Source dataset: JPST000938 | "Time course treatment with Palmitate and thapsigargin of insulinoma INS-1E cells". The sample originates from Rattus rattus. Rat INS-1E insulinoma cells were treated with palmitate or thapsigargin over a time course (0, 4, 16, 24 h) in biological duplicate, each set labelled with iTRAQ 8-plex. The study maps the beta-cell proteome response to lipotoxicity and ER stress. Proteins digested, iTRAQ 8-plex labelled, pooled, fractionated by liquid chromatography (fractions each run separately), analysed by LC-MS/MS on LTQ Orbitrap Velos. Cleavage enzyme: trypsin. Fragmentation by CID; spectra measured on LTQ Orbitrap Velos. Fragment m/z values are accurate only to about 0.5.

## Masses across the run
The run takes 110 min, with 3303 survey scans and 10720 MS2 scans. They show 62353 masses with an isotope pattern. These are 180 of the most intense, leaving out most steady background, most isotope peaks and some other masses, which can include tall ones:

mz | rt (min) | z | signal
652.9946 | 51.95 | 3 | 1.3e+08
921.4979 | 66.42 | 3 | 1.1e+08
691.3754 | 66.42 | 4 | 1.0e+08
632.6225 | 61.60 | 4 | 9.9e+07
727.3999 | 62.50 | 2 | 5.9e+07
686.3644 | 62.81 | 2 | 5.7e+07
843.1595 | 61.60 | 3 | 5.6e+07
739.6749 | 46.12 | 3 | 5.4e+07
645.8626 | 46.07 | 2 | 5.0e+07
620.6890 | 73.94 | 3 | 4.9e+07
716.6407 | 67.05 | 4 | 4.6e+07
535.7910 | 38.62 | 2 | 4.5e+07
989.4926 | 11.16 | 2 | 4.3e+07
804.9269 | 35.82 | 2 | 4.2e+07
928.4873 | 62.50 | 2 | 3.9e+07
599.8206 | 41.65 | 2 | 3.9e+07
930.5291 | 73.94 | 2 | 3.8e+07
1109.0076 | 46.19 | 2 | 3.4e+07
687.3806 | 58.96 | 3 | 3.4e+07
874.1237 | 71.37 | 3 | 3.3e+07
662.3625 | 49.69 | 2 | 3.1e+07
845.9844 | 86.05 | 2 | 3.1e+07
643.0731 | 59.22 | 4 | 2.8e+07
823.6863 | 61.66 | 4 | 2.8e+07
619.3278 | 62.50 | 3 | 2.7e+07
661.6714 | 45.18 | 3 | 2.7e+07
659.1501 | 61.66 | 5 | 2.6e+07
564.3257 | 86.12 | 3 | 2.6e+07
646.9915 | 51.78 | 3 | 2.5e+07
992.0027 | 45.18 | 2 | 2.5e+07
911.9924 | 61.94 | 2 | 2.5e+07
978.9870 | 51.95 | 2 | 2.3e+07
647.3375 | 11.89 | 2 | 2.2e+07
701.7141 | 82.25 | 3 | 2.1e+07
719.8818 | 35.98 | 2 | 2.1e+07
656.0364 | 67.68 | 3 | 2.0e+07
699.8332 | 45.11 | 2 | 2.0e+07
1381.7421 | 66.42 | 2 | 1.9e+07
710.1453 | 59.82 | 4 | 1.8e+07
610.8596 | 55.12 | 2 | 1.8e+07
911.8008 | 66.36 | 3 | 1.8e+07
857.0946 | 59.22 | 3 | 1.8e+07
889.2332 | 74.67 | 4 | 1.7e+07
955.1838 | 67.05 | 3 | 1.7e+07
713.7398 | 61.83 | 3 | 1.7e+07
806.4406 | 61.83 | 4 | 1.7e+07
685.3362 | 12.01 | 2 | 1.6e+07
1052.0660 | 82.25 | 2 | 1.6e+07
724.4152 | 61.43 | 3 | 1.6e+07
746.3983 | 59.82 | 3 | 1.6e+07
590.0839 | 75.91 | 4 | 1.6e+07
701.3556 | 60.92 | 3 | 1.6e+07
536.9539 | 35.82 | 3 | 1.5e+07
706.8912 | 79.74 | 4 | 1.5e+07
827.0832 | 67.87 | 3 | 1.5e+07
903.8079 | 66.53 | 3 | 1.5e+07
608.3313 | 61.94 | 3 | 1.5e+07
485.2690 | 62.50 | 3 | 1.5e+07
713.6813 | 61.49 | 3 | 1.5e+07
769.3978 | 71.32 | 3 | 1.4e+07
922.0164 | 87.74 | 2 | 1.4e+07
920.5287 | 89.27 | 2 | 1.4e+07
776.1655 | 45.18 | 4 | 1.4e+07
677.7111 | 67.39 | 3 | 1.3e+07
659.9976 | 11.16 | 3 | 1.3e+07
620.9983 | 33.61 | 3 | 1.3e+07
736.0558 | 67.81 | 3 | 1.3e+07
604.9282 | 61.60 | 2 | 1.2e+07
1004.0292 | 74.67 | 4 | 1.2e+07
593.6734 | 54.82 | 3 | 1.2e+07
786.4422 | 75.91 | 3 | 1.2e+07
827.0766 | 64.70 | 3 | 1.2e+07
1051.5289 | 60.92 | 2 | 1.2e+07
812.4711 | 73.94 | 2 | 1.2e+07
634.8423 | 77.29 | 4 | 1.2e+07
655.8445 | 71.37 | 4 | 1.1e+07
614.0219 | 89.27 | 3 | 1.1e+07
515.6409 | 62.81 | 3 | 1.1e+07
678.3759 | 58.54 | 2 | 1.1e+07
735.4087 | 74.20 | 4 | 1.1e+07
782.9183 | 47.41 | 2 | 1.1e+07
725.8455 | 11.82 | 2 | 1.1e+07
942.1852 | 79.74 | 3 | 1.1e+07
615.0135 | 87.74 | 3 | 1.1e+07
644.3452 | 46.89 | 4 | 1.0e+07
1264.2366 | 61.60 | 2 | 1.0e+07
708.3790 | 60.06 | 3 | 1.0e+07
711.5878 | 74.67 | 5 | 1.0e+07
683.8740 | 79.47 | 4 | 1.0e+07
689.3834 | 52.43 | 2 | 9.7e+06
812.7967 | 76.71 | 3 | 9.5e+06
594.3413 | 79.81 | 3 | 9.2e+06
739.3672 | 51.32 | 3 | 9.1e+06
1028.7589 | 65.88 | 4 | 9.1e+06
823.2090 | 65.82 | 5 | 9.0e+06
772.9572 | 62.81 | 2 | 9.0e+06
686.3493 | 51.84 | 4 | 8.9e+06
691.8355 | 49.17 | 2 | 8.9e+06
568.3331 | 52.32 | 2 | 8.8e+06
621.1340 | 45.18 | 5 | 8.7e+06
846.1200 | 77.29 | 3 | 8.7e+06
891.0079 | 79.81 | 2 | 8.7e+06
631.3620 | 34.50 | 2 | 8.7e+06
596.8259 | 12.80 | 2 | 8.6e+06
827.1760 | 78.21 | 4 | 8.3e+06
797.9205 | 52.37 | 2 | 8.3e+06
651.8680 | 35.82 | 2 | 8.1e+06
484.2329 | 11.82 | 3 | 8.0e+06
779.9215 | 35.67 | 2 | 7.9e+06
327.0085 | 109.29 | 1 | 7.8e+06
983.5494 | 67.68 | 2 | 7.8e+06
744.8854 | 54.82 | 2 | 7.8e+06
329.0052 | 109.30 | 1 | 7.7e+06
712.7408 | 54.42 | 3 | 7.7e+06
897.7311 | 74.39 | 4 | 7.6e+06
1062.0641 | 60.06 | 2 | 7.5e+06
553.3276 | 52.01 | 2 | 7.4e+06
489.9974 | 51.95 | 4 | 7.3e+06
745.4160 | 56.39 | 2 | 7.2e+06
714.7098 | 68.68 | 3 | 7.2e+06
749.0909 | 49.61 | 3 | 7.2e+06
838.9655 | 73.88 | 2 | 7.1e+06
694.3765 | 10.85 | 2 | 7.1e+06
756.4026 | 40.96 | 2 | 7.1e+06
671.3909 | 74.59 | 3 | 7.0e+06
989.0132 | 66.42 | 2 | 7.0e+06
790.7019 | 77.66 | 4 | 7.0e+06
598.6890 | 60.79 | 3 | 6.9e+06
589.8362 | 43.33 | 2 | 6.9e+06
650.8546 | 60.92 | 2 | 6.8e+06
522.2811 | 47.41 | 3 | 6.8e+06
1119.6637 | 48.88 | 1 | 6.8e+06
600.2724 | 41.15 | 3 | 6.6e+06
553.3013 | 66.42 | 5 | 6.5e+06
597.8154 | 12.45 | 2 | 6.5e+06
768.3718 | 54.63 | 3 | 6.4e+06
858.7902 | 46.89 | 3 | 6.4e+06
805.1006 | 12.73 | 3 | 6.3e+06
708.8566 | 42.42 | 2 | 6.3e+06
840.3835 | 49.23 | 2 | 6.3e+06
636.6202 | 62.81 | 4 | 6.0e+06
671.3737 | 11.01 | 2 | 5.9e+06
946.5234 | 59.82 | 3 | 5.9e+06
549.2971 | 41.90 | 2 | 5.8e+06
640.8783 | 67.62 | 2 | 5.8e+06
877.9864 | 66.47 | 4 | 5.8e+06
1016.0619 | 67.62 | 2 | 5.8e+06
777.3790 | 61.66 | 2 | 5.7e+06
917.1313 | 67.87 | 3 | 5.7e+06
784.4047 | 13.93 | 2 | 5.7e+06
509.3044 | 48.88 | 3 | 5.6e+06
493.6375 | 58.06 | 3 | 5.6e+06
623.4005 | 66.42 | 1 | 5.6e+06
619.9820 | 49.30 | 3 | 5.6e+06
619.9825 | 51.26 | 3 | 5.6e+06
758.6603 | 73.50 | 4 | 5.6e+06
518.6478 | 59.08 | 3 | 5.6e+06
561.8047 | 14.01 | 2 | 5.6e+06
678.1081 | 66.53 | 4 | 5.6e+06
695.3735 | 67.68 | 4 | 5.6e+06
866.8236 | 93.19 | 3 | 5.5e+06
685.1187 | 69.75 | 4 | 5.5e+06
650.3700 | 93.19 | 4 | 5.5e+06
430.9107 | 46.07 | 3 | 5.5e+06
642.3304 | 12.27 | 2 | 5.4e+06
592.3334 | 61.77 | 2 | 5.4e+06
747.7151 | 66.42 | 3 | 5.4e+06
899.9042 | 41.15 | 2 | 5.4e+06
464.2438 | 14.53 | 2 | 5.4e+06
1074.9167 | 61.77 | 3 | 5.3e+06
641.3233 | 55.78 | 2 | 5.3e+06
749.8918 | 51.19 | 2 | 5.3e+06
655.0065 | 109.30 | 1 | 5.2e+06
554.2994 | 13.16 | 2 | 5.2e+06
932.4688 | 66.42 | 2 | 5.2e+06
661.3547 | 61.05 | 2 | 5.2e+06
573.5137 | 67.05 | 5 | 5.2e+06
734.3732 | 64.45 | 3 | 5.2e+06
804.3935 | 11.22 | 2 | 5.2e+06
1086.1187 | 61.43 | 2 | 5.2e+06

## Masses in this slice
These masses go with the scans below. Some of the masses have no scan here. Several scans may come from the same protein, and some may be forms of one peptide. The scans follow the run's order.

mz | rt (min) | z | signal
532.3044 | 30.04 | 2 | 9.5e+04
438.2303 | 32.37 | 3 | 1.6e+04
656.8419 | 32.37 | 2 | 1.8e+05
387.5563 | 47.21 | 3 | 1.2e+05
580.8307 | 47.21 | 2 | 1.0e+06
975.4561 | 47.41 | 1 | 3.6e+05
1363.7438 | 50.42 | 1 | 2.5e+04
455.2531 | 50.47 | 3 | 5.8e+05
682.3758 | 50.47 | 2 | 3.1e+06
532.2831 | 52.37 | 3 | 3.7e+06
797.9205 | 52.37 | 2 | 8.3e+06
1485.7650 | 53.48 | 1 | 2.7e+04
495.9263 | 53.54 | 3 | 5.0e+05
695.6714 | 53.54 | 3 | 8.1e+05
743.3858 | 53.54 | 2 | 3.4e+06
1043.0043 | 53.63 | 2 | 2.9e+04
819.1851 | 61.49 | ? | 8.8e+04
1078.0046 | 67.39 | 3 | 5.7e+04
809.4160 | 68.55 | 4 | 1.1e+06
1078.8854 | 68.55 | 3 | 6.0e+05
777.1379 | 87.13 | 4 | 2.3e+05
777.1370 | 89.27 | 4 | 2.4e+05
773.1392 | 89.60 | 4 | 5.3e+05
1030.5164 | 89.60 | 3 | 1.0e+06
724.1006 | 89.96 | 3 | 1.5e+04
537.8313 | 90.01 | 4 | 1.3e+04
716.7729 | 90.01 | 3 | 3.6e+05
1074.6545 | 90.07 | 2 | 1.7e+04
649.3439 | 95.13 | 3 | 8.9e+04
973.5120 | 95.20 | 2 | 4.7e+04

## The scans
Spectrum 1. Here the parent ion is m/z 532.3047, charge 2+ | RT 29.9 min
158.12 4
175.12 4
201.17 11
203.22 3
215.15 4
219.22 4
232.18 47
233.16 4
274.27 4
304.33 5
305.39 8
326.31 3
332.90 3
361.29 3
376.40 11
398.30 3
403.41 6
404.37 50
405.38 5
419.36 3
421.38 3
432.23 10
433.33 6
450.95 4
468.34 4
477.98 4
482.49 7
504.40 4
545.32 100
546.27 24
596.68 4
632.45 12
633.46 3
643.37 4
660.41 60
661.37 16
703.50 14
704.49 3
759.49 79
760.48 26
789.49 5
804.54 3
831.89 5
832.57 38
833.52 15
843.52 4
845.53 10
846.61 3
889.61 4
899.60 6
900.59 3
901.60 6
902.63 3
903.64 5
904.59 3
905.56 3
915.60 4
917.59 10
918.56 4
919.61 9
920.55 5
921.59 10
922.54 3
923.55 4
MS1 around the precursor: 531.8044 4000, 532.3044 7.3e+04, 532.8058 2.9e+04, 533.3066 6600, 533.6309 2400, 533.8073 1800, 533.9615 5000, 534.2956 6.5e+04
Interpreted peaks:
- 175.12: y1+
- 232.18: y2+
- 361.29: y3+
- 432.23: y4+
- 545.32: y5+
- 660.41: y6+
- 404.37: b1+
- 632.45: b3+
- 703.50: b4+
- 832.57: b5+
- 889.61: b6+
- 158.12: y1-NH3+
- 215.15: y2-NH3+
- 643.37: y6-NH3+
- 376.40: a1+
- 804.54: a5+
- 405.38: b1+ iso1
- 546.27: y5+ iso1
- 633.46: b3+ iso1
- 661.37: y6+ iso1
- 704.49: b4+ iso1
- 833.52: b5+ iso1
Candidate: [iTRAQ8plex]-VDIAEGR (almost certain, 99%)
From: Eukaryotic translation initiation factor 4H (Eif4h, Q5XI72, Rattus norvegicus)

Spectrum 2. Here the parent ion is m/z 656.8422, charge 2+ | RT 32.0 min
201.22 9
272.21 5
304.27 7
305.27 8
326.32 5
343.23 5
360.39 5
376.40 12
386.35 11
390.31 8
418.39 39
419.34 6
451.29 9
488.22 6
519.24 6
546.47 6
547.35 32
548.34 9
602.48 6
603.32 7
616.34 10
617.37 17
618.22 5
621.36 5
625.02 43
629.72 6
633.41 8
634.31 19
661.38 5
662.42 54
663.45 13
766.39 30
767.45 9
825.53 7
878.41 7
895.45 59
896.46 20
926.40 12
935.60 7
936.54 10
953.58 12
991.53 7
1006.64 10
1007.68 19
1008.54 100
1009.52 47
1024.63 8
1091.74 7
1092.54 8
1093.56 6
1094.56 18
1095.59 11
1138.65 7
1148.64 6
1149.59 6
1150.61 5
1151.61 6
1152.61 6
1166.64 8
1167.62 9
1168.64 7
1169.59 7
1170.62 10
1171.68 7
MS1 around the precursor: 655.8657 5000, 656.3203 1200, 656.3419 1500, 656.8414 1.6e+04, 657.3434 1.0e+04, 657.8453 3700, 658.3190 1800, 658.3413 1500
Interpreted peaks:
- 360.39: y3+
- 488.22: y4+
- 326.32: y5++
- 766.39: y6+
- 895.45: y7+
- 418.39: b1+
- 547.35: b2+
- 662.42: b3+
- 825.53: b4+
- 953.58: b5+
- 1024.63: b6+
- 1138.65: b7+
- 272.21: y2-NH3+
- 343.23: y3-NH3+
- 633.41: y5-H2O+
- 878.41: y7-NH3+
- 935.60: b5-H2O+
- 936.54: b5-NH3+
- 1006.64: b6-H2O+
- 390.31: a1+
- 634.31: y5-NH3+ or a3+
- 419.34: b1+ iso1
- 548.34: b2+ iso1
- 663.45: b3+ iso1
- 767.45: y6+ iso1
- 896.46: y7+ iso1
Candidate: [iTRAQ8plex]-LEDYQANR (almost certain, 99%)
From: Nuclear pore complex protein Nup98-Nup96 (Nup98, P49793, Rattus norvegicus)

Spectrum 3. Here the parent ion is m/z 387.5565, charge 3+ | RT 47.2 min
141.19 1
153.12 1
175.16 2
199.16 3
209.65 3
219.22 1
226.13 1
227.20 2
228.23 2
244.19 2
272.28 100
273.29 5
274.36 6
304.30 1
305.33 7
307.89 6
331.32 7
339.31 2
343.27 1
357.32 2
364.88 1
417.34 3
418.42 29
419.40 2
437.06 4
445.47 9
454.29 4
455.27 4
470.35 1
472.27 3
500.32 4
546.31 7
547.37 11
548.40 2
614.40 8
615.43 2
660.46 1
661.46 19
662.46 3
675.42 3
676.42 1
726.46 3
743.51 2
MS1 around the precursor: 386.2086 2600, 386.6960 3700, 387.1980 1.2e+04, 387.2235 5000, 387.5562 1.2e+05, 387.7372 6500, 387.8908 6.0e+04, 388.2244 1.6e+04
Interpreted peaks:
- 175.16: y1+
- 272.28: y2+
- 500.32: y4+
- 614.40: y5+
- 307.89: y5++
- 418.42: b1+
- 547.37: b2+
- 661.46: b3+
- 445.47: b5++
- 419.40: b1+ iso1
- 548.40: b2+ iso1
- 615.43: y5+ iso1
- 662.46: b3+ iso1
Candidate: [iTRAQ8plex]-IENLDPR (almost certain, 98%)
From: Family with sequence similarity 120 member A (Fam120a, D4AB03, Rattus norvegicus)

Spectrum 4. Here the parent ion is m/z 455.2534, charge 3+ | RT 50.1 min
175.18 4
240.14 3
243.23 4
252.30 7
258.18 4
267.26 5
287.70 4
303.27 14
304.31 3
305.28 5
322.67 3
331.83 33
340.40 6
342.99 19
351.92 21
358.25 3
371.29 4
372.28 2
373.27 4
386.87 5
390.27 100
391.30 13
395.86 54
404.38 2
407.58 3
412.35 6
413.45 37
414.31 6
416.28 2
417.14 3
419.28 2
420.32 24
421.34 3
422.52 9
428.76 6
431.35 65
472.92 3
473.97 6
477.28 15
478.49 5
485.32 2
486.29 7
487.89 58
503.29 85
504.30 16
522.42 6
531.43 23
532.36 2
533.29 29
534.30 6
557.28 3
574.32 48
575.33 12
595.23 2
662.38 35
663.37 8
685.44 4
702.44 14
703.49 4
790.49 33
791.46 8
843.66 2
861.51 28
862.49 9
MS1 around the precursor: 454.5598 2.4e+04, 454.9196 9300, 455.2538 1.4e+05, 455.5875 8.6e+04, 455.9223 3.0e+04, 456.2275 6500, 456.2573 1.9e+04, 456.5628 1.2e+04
Interpreted peaks:
- 175.18: y1+
- 303.27: y2+
- 390.27: y3+
- 503.29: y4+
- 252.30: y4++
- 574.32: y5+
- 287.70: y5++
- 702.44: y6+
- 351.92: y6++
- 472.92: y8++
- 420.32: b1+
- 533.29: b2+
- 662.38: b3+
- 331.83: b3++
- 790.49: b4+
- 395.86: b4++
- 861.51: b5+
- 431.35: b5++
- 487.89: b6++
- 531.43: b7++
- 373.27: y3-NH3+
- 485.32: y4-H2O+
- 486.29: y4-NH3+
- 685.44: y6-NH3+
- 422.52: b5-H2O++
- 391.30: y3+ iso1
- 421.34: b1+ iso1
- 504.30: y4+ iso1
- 534.30: b2+ iso1
- 575.33: y5+ iso1
- 663.37: b3+ iso1
- 703.49: y6+ iso1
- 791.46: b4+ iso1
- 862.49: b5+ iso1
Candidate: [iTRAQ8plex]-DLEQAISQR (almost certain, 99%)
From: Transcription factor p65 (Rela, Q7TQN4, Rattus norvegicus)

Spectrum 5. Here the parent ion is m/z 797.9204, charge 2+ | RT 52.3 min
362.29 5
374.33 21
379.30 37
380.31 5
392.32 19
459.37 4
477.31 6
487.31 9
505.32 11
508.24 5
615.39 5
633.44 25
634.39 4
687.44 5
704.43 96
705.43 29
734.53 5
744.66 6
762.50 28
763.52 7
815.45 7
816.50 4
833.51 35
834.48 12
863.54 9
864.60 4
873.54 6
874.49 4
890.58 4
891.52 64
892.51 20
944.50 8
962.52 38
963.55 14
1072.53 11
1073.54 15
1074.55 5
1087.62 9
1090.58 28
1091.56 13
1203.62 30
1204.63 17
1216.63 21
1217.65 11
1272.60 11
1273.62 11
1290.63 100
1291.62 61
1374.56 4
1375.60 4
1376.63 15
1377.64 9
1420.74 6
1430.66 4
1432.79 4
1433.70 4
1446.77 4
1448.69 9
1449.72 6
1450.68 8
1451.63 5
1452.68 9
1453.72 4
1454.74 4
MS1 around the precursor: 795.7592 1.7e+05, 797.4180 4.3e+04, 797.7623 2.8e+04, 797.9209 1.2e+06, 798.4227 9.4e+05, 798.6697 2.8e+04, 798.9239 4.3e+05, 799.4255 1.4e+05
Interpreted peaks:
- 379.30: y3+
- 508.24: y4+
- 704.43: y6+
- 833.51: y7+
- 962.52: y8+
- 1090.58: y9+
- 1203.62: y10+
- 392.32: b1+
- 505.32: b2+
- 633.44: b3+
- 762.50: b4+
- 891.52: b5+
- 1087.62: b7+
- 1216.63: b8+
- 1273.62: b9+
- 1420.74: b10+
- 362.29: y3-NH3+
- 687.44: y6-NH3+
- 815.45: y7-H2O+
- 944.50: y8-H2O+
- 1072.53: y9-H2O+
- 1073.54: y9-NH3+
- 487.31: b2-H2O+
- 615.39: b3-H2O+
- 873.54: b5-H2O+
- 477.31: a2+
- 734.53: a4+
- 863.54: a5+
- 380.31: y3+ iso1
- 634.39: b3+ iso1
- 705.43: y6+ iso1
- 763.52: b4+ iso1
- 834.48: y7+ iso1
- 892.51: b5+ iso1
- 963.55: y8+ iso1
- 1074.55: y9-NH3+ iso1
- 1091.56: y9+ iso1
- 1204.63: y10+ iso1
- 1217.65: b8+ iso1
Candidate: [iTRAQ8plex]-SLQEEPVEGFR (almost certain, 99%)
From: E2 ubiquitin-conjugating enzyme (Ube2r2, B2RZ96, Rattus norvegicus)

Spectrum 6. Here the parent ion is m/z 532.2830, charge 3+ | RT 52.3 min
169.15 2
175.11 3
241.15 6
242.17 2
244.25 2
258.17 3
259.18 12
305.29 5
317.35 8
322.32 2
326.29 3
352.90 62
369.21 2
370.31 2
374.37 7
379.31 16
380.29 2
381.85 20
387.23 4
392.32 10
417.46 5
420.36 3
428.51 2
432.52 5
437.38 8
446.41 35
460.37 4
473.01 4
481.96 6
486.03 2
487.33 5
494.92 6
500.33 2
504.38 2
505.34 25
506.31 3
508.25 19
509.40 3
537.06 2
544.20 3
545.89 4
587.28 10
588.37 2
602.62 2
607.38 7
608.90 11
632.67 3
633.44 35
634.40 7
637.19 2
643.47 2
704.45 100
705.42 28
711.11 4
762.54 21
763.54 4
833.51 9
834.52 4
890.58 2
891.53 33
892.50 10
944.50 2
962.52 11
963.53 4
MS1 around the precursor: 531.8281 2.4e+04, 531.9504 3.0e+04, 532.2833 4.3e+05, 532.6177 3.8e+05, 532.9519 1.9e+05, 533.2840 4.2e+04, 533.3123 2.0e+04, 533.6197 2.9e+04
Same neutral mass as scan 5, in a different charge state and at about the same time. The peaks in common include that scan's b3+, b4+, b5+, y3+, y4+, y6+, y7+ and y8+.
Interpreted peaks:
- 175.11: y1+
- 322.32: y2+
- 379.31: y3+
- 508.25: y4+
- 607.38: y5+
- 704.45: y6+
- 352.90: y6++
- 833.51: y7+
- 417.46: y7++
- 962.52: y8+
- 481.96: y8++
- 545.89: y9++
- 392.32: b1+
- 505.34: b2+
- 633.44: b3+
- 762.54: b4+
- 381.85: b4++
- 891.53: b5+
- 446.41: b5++
- 494.92: b6++
- 608.90: b8++
- 711.11: b10++
- 487.33: b2-H2O+
- 437.38: b5-H2O++
- 380.29: y3+ iso1
- 506.31: b2+ iso1
- 509.40: y4+ iso1
- 634.40: b3+ iso1
- 705.42: y6+ iso1
- 763.54: b4+ iso1
- 834.52: y7+ iso1
- 892.50: b5+ iso1
- 963.53: y8+ iso1
Candidate: [iTRAQ8plex]-SLQEEPVEGFR (almost certain, 99%)
From: E2 ubiquitin-conjugating enzyme (Ube2r2, B2RZ96, Rattus norvegicus)

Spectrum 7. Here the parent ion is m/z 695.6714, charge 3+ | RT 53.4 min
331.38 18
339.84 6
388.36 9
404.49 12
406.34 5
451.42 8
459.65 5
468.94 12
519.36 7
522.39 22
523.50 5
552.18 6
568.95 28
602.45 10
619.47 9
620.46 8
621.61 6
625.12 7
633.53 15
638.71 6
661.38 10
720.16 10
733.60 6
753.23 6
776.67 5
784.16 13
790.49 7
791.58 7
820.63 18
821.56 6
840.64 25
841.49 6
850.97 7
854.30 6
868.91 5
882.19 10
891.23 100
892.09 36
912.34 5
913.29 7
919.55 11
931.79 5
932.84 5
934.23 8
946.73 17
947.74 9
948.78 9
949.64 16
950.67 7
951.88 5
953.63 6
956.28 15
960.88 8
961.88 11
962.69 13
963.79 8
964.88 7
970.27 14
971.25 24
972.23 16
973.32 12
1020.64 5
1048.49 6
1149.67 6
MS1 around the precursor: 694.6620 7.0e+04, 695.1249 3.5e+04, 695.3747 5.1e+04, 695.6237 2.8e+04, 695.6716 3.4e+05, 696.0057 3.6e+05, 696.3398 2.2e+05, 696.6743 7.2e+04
Interpreted peaks:
- 331.38: y2+
- 339.84: y4++
- 404.49: y5++
- 468.94: y6++
- 568.95: y8++
- 633.53: y9++
- 733.60: y11++
- 784.16: y12++
- 840.64: y13++
- 406.34: b1+
- 519.36: b2+
- 820.63: b5+
- 949.64: b6+
- 1020.64: b7+
- 1149.67: b8+
- 956.28: b13++
- 661.38: y4-NH3+
- 790.49: y5-NH3+
- 919.55: y6-NH3+
- 602.45: b3-H2O+
- 821.56: b5+ iso1
- 950.67: b6+ iso1
Candidate: [iTRAQ8plex]-TLTAEEAEEEW[Dioxidation]ERR (highly likely, 85%) / something unlisted (less likely, 15%)
From: General transcription factor IIF subunit 1 (Gtf2f1, Q6AY96, Rattus norvegicus)

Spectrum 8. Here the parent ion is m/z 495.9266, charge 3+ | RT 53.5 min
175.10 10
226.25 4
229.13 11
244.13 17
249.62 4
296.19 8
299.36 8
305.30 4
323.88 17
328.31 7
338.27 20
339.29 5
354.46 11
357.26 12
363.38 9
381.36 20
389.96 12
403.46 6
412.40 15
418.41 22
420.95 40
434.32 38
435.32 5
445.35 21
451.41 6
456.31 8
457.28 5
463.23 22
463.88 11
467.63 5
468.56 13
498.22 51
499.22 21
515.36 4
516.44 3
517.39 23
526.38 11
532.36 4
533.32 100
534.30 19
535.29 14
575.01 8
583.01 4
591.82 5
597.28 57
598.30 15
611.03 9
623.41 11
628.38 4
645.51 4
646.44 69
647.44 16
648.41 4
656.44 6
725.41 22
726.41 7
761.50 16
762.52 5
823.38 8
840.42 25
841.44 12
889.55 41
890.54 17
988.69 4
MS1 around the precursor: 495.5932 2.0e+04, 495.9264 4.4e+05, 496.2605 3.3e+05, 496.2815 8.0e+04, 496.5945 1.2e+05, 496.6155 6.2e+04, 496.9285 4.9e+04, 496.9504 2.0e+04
Interpreted peaks:
- 175.10: y1+
- 338.27: y2+
- 498.22: y3+
- 249.62: y3++
- 597.28: y4+
- 299.36: y4++
- 725.41: y5+
- 363.38: y5++
- 840.42: y6+
- 420.95: y6++
- 434.32: b1+
- 533.32: b2+
- 646.44: b3+
- 323.88: b3++
- 761.50: b4+
- 381.36: b4++
- 889.55: b5+
- 445.35: b5++
- 988.69: b6+
- 575.01: b7++
- 656.44: b8++
- 823.38: y6-NH3+
- 515.36: b2-H2O+
- 628.38: b3-H2O+
- 435.32: b1+ iso1
- 499.22: y3+ iso1
- 534.30: b2+ iso1
- 598.30: y4+ iso1
- 647.44: b3+ iso1
- 726.41: y5+ iso1
- 762.52: b4+ iso1
- 841.44: y6+ iso1
- 890.54: b5+ iso1
Candidate: [iTRAQ8plex]-EVLDQVC[Carbamidomethyl]YR (almost certain, 99%)
From: Splicing factor 3A subunit 1 (Sf3a1, D3ZQM0, Rattus norvegicus)

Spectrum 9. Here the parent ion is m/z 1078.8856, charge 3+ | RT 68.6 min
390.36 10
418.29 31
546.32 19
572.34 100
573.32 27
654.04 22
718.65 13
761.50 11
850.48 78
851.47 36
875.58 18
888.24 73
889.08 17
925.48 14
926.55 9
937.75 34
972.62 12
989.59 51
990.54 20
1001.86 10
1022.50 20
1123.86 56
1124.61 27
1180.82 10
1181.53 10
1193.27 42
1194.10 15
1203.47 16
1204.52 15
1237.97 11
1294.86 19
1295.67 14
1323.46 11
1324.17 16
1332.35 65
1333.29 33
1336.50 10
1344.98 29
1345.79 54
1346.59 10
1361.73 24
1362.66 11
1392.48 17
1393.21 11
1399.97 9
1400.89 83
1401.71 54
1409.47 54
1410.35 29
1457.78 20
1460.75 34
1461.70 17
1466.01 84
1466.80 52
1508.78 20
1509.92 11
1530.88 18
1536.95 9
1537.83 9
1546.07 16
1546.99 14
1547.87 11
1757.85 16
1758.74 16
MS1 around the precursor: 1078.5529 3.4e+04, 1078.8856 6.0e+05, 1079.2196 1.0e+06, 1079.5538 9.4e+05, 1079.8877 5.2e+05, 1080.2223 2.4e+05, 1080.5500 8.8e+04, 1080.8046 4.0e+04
Interpreted peaks:
- 572.34: y5+
- 850.48: y7+
- 1022.50: y9+
- 654.04: y11++
- 718.65: y12++
- 888.24: y15++
- 937.75: y16++
- 1001.86: y17++
- 1123.86: y19++
- 1180.82: y20++
- 1237.97: y21++
- 1294.86: y22++
- 1344.98: y23++
- 1409.47: y24++
- 418.29: b1+
- 546.32: b2+
- 761.50: b4+
- 875.58: b5+
- 989.59: b6+
- 1361.73: b9+
- 1460.75: b10+
- 1193.27: b18++
- 1332.35: b20++
- 1530.88: b24++
- 1757.85: y15-NH3+
- 390.36: a1+
- 573.32: y5+ iso1
- 851.47: y7+ iso1
- 990.54: b6+ iso1
- 1362.66: b9+ iso1
- 1461.70: b10+ iso1
- 1758.74: y15-NH3+ iso1
Candidate: [iTRAQ8plex]-IQTNNNPFQVPIEEQRGDYDLNAVR (almost certain, 99%)
From: Transcription factor p65 (Rela, Q7TQN4, Rattus norvegicus)

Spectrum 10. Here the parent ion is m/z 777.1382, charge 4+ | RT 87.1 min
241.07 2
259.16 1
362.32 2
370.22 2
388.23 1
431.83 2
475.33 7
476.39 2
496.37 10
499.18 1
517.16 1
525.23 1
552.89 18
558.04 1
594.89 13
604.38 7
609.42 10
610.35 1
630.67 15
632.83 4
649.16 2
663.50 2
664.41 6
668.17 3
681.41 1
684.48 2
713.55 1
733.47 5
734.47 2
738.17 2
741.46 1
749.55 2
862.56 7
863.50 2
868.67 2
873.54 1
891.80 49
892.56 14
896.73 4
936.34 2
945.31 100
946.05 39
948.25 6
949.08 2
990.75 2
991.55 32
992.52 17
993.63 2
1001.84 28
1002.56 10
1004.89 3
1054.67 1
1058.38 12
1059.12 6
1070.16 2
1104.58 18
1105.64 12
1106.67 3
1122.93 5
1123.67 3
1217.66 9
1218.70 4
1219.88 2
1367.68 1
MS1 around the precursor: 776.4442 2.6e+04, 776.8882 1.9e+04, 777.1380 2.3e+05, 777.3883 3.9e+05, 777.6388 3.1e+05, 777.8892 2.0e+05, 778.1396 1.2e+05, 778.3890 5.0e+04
Interpreted peaks:
- 945.31: y16++
- 630.67: y16+++
- 1001.84: y17++
- 668.17: y17+++
- 1058.38: y18++
- 475.33: b2+
- 604.38: b3+
- 733.47: b4+
- 862.56: b5+
- 991.55: b6+
- 496.37: b6++
- 1104.58: b7+
- 552.89: b7++
- 1217.66: b8+
- 609.42: b8++
- 476.39: b2+ iso1
- 734.47: b4+ iso1
- 863.50: b5+ iso1
- 992.52: b6+ iso1
- 1105.64: b7+ iso1
- 1218.70: b8+ iso1
Candidate: [iTRAQ8plex]-GIEEEEILP[Oxidation]GFILC[Carbamidomethyl]DLNNLC[Carbamidomethyl]HSGR (less likely, 20%) / [iTRAQ8plex]-GIEEEEILPGFILC[Carbamidomethyl]DLNNLC[Carbamidomethyl]H[Oxidation]SGR (less likely, 15%) / something unlisted (more likely than not, 65%)
From: G1 to S phase transition 1 (Gspt1, M0RC00, Rattus norvegicus), if the peptide is right

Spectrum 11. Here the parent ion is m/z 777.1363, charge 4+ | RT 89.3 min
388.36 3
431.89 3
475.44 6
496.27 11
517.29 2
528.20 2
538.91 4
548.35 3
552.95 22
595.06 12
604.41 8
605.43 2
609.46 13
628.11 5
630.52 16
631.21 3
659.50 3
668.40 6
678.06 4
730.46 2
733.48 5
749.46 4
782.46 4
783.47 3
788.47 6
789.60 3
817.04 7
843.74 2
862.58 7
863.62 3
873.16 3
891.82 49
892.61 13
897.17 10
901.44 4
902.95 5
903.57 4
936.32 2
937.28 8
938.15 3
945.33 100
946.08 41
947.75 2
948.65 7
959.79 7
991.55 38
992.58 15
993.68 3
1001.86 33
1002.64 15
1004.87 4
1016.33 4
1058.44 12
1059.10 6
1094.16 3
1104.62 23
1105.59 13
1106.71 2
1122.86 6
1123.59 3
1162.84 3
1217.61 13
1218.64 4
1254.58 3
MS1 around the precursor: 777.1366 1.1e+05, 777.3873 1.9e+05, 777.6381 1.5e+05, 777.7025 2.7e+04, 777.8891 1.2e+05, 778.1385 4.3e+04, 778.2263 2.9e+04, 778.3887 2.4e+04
Interpreted peaks:
- 945.33: y16++
- 630.52: y16+++
- 1001.86: y17++
- 1058.44: y18++
- 475.44: b2+
- 604.41: b3+
- 733.48: b4+
- 862.58: b5+
- 991.55: b6+
- 496.27: b6++
- 1104.62: b7+
- 552.95: b7++
- 1217.61: b8+
- 609.46: b8++
- 605.43: b3+ iso1
- 863.62: b5+ iso1
- 992.58: b6+ iso1
- 1105.59: b7+ iso1
- 1218.64: b8+ iso1
Candidate: [iTRAQ8plex]-GIEEEEILP[Oxidation]GFILC[Carbamidomethyl]DLNNLC[Carbamidomethyl]HSGR (less likely, 35%) / something unlisted (more likely than not, 65%)
From: G1 to S phase transition 1 (Gspt1, M0RC00, Rattus norvegicus), if the peptide is right

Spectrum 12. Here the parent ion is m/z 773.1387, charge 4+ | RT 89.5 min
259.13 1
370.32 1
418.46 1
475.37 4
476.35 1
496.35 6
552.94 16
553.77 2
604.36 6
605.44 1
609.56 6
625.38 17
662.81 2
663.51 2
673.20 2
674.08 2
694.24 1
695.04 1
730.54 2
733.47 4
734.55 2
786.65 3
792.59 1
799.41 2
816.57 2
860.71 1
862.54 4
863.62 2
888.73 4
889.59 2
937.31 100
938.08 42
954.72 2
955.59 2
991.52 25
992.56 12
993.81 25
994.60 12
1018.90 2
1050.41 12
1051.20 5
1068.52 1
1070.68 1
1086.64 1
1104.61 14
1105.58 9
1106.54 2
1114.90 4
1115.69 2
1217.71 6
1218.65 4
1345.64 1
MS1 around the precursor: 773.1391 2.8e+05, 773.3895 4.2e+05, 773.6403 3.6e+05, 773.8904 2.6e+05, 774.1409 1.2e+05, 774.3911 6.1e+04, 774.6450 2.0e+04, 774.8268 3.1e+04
Interpreted peaks:
- 1345.64: y11+
- 888.73: y15++
- 937.31: y16++
- 625.38: y16+++
- 993.81: y17++
- 662.81: y17+++
- 1050.41: y18++
- 475.37: b2+
- 604.36: b3+
- 733.47: b4+
- 862.54: b5+
- 991.52: b6+
- 496.35: b6++
- 1104.61: b7+
- 552.94: b7++
- 1217.71: b8+
- 609.56: b8++
- 476.35: b2+ iso1
- 605.44: b3+ iso1
- 734.55: b4+ iso1
- 863.62: b5+ iso1
- 992.56: b6+ iso1
- 1105.58: b7+ iso1
- 1218.65: b8+ iso1
Candidate: [iTRAQ8plex]-GIEEEEILPGFILC[Carbamidomethyl]DLNNLC[Carbamidomethyl]HSGR (highly likely, 90%)
From: G1 to S phase transition 1 (Gspt1, M0RC00, Rattus norvegicus)

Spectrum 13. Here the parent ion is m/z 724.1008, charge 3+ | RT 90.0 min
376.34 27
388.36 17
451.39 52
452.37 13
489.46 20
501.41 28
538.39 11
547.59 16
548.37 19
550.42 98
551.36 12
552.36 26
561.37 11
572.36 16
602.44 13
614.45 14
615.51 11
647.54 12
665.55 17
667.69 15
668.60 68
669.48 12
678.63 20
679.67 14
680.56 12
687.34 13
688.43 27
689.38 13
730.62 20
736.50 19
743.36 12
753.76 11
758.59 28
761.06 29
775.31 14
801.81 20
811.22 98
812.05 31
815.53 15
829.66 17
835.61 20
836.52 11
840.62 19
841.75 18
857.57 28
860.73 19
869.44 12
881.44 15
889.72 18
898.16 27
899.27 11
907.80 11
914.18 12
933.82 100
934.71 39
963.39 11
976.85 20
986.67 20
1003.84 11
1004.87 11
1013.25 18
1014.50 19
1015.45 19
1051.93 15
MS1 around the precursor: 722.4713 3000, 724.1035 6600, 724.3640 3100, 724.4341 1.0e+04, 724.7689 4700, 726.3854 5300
Interpreted peaks:
- 451.39: y1+
- 665.55: y3+
- 736.50: y4+
- 835.61: y5+
- 986.67: y6+
- 898.16: y13++
- 376.34: b1+
- 489.46: b2+
- 602.44: b3+
- 730.62: b4+
- 829.66: b5+
- 668.60: b9++
- 753.76: b11++
- 811.22: b12++
- 860.73: b13++
- 550.42: y2+ or y7++
- 452.37: y1+ iso1
- 836.52: y5+ iso1
Candidate: [iTRAQ8plex]-ALIQVLELEVADVK[iTRAQ8plex] plus a sodium ion in place of a proton (+21.982 Da), site not determined (highly likely, 90%)
From: TELO2-interacting protein 1 homolog (Tti1, A6JWU6, Rattus norvegicus)

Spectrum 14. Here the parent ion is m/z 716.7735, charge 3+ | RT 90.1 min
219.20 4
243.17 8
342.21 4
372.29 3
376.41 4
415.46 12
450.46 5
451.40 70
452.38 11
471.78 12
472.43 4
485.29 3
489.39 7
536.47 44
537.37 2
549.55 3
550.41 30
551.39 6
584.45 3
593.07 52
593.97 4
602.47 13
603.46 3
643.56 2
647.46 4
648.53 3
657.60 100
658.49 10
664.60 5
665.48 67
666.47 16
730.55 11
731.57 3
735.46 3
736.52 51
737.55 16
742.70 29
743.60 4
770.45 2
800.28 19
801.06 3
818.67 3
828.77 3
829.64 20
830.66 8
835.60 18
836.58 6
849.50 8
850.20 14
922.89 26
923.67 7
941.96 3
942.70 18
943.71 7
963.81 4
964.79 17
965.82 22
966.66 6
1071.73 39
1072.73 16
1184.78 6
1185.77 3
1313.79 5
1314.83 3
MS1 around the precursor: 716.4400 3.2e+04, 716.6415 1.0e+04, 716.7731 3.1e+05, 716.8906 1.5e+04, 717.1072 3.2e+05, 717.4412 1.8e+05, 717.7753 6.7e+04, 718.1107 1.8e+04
Relative to scan 13, this peptide measures about 21.98 Da lighter. The peaks in common include scan 13's b2+, b3+, b4+, b5+, y1+, y3+, y4+ and y5+. Shifted by that mass, divided by the ion's charge: scan 13's b9++ to 657.60, b11++ to 742.70, b12++ to 800.28, b13++ to 849.50, y6+ to 964.79.
Interpreted peaks:
- 451.40: y1+
- 550.41: y2+
- 665.48: y3+
- 736.52: y4+
- 835.60: y5+
- 964.79: y6+
- 376.41: b1+
- 489.39: b2+
- 602.47: b3+
- 730.55: b4+
- 829.64: b5+
- 415.46: b5++
- 942.70: b6+
- 1071.73: b7+
- 536.47: b7++
- 1184.78: b8+
- 593.07: b8++
- 1313.79: b9+
- 657.60: b9++
- 742.70: b11++
- 800.28: b12++
- 849.50: b13++
- 647.46: y3-H2O+
- 452.38: y1+ iso1
- 551.39: y2+ iso1
- 603.46: b3+ iso1
- 666.47: y3+ iso1
- 731.57: b4+ iso1
- 737.55: y4+ iso1
- 836.58: y5+ iso1
- 943.71: b6+ iso1
- 1072.73: b7+ iso1
- 1185.77: b8+ iso1
- 1314.83: b9+ iso1
Candidate: [iTRAQ8plex]-ALIQVLELEVADVK[iTRAQ8plex] (almost certain, 99%)
From: TELO2-interacting protein 1 homolog (Tti1, A6JWU6, Rattus norvegicus)

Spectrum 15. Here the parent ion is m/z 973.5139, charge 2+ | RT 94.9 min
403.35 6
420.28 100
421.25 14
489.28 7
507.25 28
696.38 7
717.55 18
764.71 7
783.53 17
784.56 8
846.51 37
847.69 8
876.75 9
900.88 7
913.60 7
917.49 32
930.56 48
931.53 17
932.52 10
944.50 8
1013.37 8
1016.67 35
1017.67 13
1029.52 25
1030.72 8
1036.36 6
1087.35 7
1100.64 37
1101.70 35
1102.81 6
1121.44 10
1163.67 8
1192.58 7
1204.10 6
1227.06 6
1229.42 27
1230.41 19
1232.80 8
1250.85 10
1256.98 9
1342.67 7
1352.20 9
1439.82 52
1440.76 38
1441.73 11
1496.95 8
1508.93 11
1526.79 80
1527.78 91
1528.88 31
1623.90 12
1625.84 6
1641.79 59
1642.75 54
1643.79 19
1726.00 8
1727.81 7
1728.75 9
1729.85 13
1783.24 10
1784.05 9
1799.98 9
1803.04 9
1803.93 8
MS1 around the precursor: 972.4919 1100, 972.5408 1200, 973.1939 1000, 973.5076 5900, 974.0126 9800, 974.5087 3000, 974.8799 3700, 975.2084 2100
Interpreted peaks:
- 696.38: y6+
- 783.53: y7+
- 930.56: y8+
- 1029.52: y9+
- 1100.64: y10+
- 1342.67: y12+
- 1439.82: y13+
- 1526.79: y14+
- 507.25: b2+
- 717.55: b4+
- 846.51: b5+
- 917.49: b6+
- 1016.67: b7+
- 1163.67: b8+
- 1250.85: b9+
- 403.35: y4-NH3+
- 913.60: y8-NH3+
- 489.28: b2-H2O+
- 1232.80: b9-H2O+
- 1508.93: b11-H2O+
- 420.28: y4+ or b1+
- 784.56: y7+ iso1
- 847.69: b5+ iso1
- 931.53: y8+ iso1
- 1017.67: b7+ iso1
- 1440.76: y13+ iso1
- 1527.78: y14+ iso1
Candidate: [iTRAQ8plex]-DSPIEAVFSYLTGSR (almost certain, 99%)
From: Nuclear pore complex protein Nup98-Nup96 (Nup98, P49793, Rattus norvegicus)

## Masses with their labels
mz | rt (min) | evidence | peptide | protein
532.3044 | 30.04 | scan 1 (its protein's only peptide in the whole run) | [iTRAQ8plex]-VDIAEGR | Eif4h (rests on one peptide)
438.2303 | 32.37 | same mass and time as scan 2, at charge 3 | [iTRAQ8plex]-LEDYQANR | Nup98
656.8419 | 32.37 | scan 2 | [iTRAQ8plex]-LEDYQANR | Nup98
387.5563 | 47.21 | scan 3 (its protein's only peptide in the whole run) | [iTRAQ8plex]-IENLDPR | Fam120a (rests on one peptide)
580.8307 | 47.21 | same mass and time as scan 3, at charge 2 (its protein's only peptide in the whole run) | [iTRAQ8plex]-IENLDPR | Fam120a (rests on one peptide)
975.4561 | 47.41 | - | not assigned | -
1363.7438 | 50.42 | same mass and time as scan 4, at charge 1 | [iTRAQ8plex]-DLEQAISQR | Rela
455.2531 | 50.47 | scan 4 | [iTRAQ8plex]-DLEQAISQR | Rela
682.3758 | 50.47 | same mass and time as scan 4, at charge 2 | [iTRAQ8plex]-DLEQAISQR | Rela
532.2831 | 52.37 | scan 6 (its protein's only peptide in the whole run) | [iTRAQ8plex]-SLQEEPVEGFR | Ube2r2 (rests on one peptide)
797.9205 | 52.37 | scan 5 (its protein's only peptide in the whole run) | [iTRAQ8plex]-SLQEEPVEGFR | Ube2r2 (rests on one peptide)
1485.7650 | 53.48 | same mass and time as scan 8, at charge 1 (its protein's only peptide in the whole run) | [iTRAQ8plex]-EVLDQVC[Carbamidomethyl]YR | Sf3a1 (rests on one peptide)
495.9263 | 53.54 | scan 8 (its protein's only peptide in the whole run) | [iTRAQ8plex]-EVLDQVC[Carbamidomethyl]YR | Sf3a1 (rests on one peptide)
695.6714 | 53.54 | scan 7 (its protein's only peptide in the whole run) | [iTRAQ8plex]-TLTAEEAEEEW[Dioxidation]ERR | Gtf2f1 (rests on one peptide)
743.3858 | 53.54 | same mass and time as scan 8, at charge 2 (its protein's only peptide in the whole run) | [iTRAQ8plex]-EVLDQVC[Carbamidomethyl]YR | Sf3a1 (rests on one peptide)
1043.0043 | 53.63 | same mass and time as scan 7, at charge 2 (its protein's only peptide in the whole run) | [iTRAQ8plex]-TLTAEEAEEEW[Dioxidation]ERR | Gtf2f1 (rests on one peptide)
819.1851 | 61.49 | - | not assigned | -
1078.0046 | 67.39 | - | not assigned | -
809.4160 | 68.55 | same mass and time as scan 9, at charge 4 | [iTRAQ8plex]-IQTNNNPFQVPIEEQRGDYDLNAVR | Rela
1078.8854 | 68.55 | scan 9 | [iTRAQ8plex]-IQTNNNPFQVPIEEQRGDYDLNAVR | Rela
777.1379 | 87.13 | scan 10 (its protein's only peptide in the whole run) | [iTRAQ8plex]-GIEEEEILP[Oxidation]GFILC[Carbamidomethyl]DLNNLC[Carbamidomethyl]HSGR (only a guess) | Gspt1, if the peptide is right (rests on one peptide)
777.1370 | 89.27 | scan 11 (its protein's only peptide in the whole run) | [iTRAQ8plex]-GIEEEEILP[Oxidation]GFILC[Carbamidomethyl]DLNNLC[Carbamidomethyl]HSGR (only a guess) | Gspt1, if the peptide is right (rests on one peptide)
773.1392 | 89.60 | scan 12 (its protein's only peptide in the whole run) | [iTRAQ8plex]-GIEEEEILPGFILC[Carbamidomethyl]DLNNLC[Carbamidomethyl]HSGR | Gspt1 (rests on one peptide)
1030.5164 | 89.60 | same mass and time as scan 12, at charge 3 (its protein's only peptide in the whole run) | [iTRAQ8plex]-GIEEEEILPGFILC[Carbamidomethyl]DLNNLC[Carbamidomethyl]HSGR | Gspt1 (rests on one peptide)
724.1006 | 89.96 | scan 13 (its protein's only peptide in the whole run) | [iTRAQ8plex]-ALIQVLELEVADVK[iTRAQ8plex] with a sodium ion in place of a proton (+21.982 Da) (unlocalised) | Tti1 (rests on one peptide)
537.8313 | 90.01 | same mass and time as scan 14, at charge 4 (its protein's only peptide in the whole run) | [iTRAQ8plex]-ALIQVLELEVADVK[iTRAQ8plex] | Tti1 (rests on one peptide)
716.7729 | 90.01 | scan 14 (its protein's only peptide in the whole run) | [iTRAQ8plex]-ALIQVLELEVADVK[iTRAQ8plex] | Tti1 (rests on one peptide)
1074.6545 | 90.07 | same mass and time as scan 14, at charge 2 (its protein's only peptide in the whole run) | [iTRAQ8plex]-ALIQVLELEVADVK[iTRAQ8plex] | Tti1 (rests on one peptide)
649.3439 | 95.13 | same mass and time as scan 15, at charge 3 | [iTRAQ8plex]-DSPIEAVFSYLTGSR | Nup98
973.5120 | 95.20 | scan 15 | [iTRAQ8plex]-DSPIEAVFSYLTGSR | Nup98

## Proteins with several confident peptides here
- Scans 2 and 15: 2 peptides of Nuclear pore complex protein Nup98-Nup96 (Nup98, P49793, Rattus norvegicus). These scans cover residues 205-212 and 1327-1341 of its 1816 residues.
- Scans 4 and 9: 2 peptides of Transcription factor p65 (Rela, Q7TQN4, Rattus norvegicus). These scans cover residues 125-158 of its 550 residues.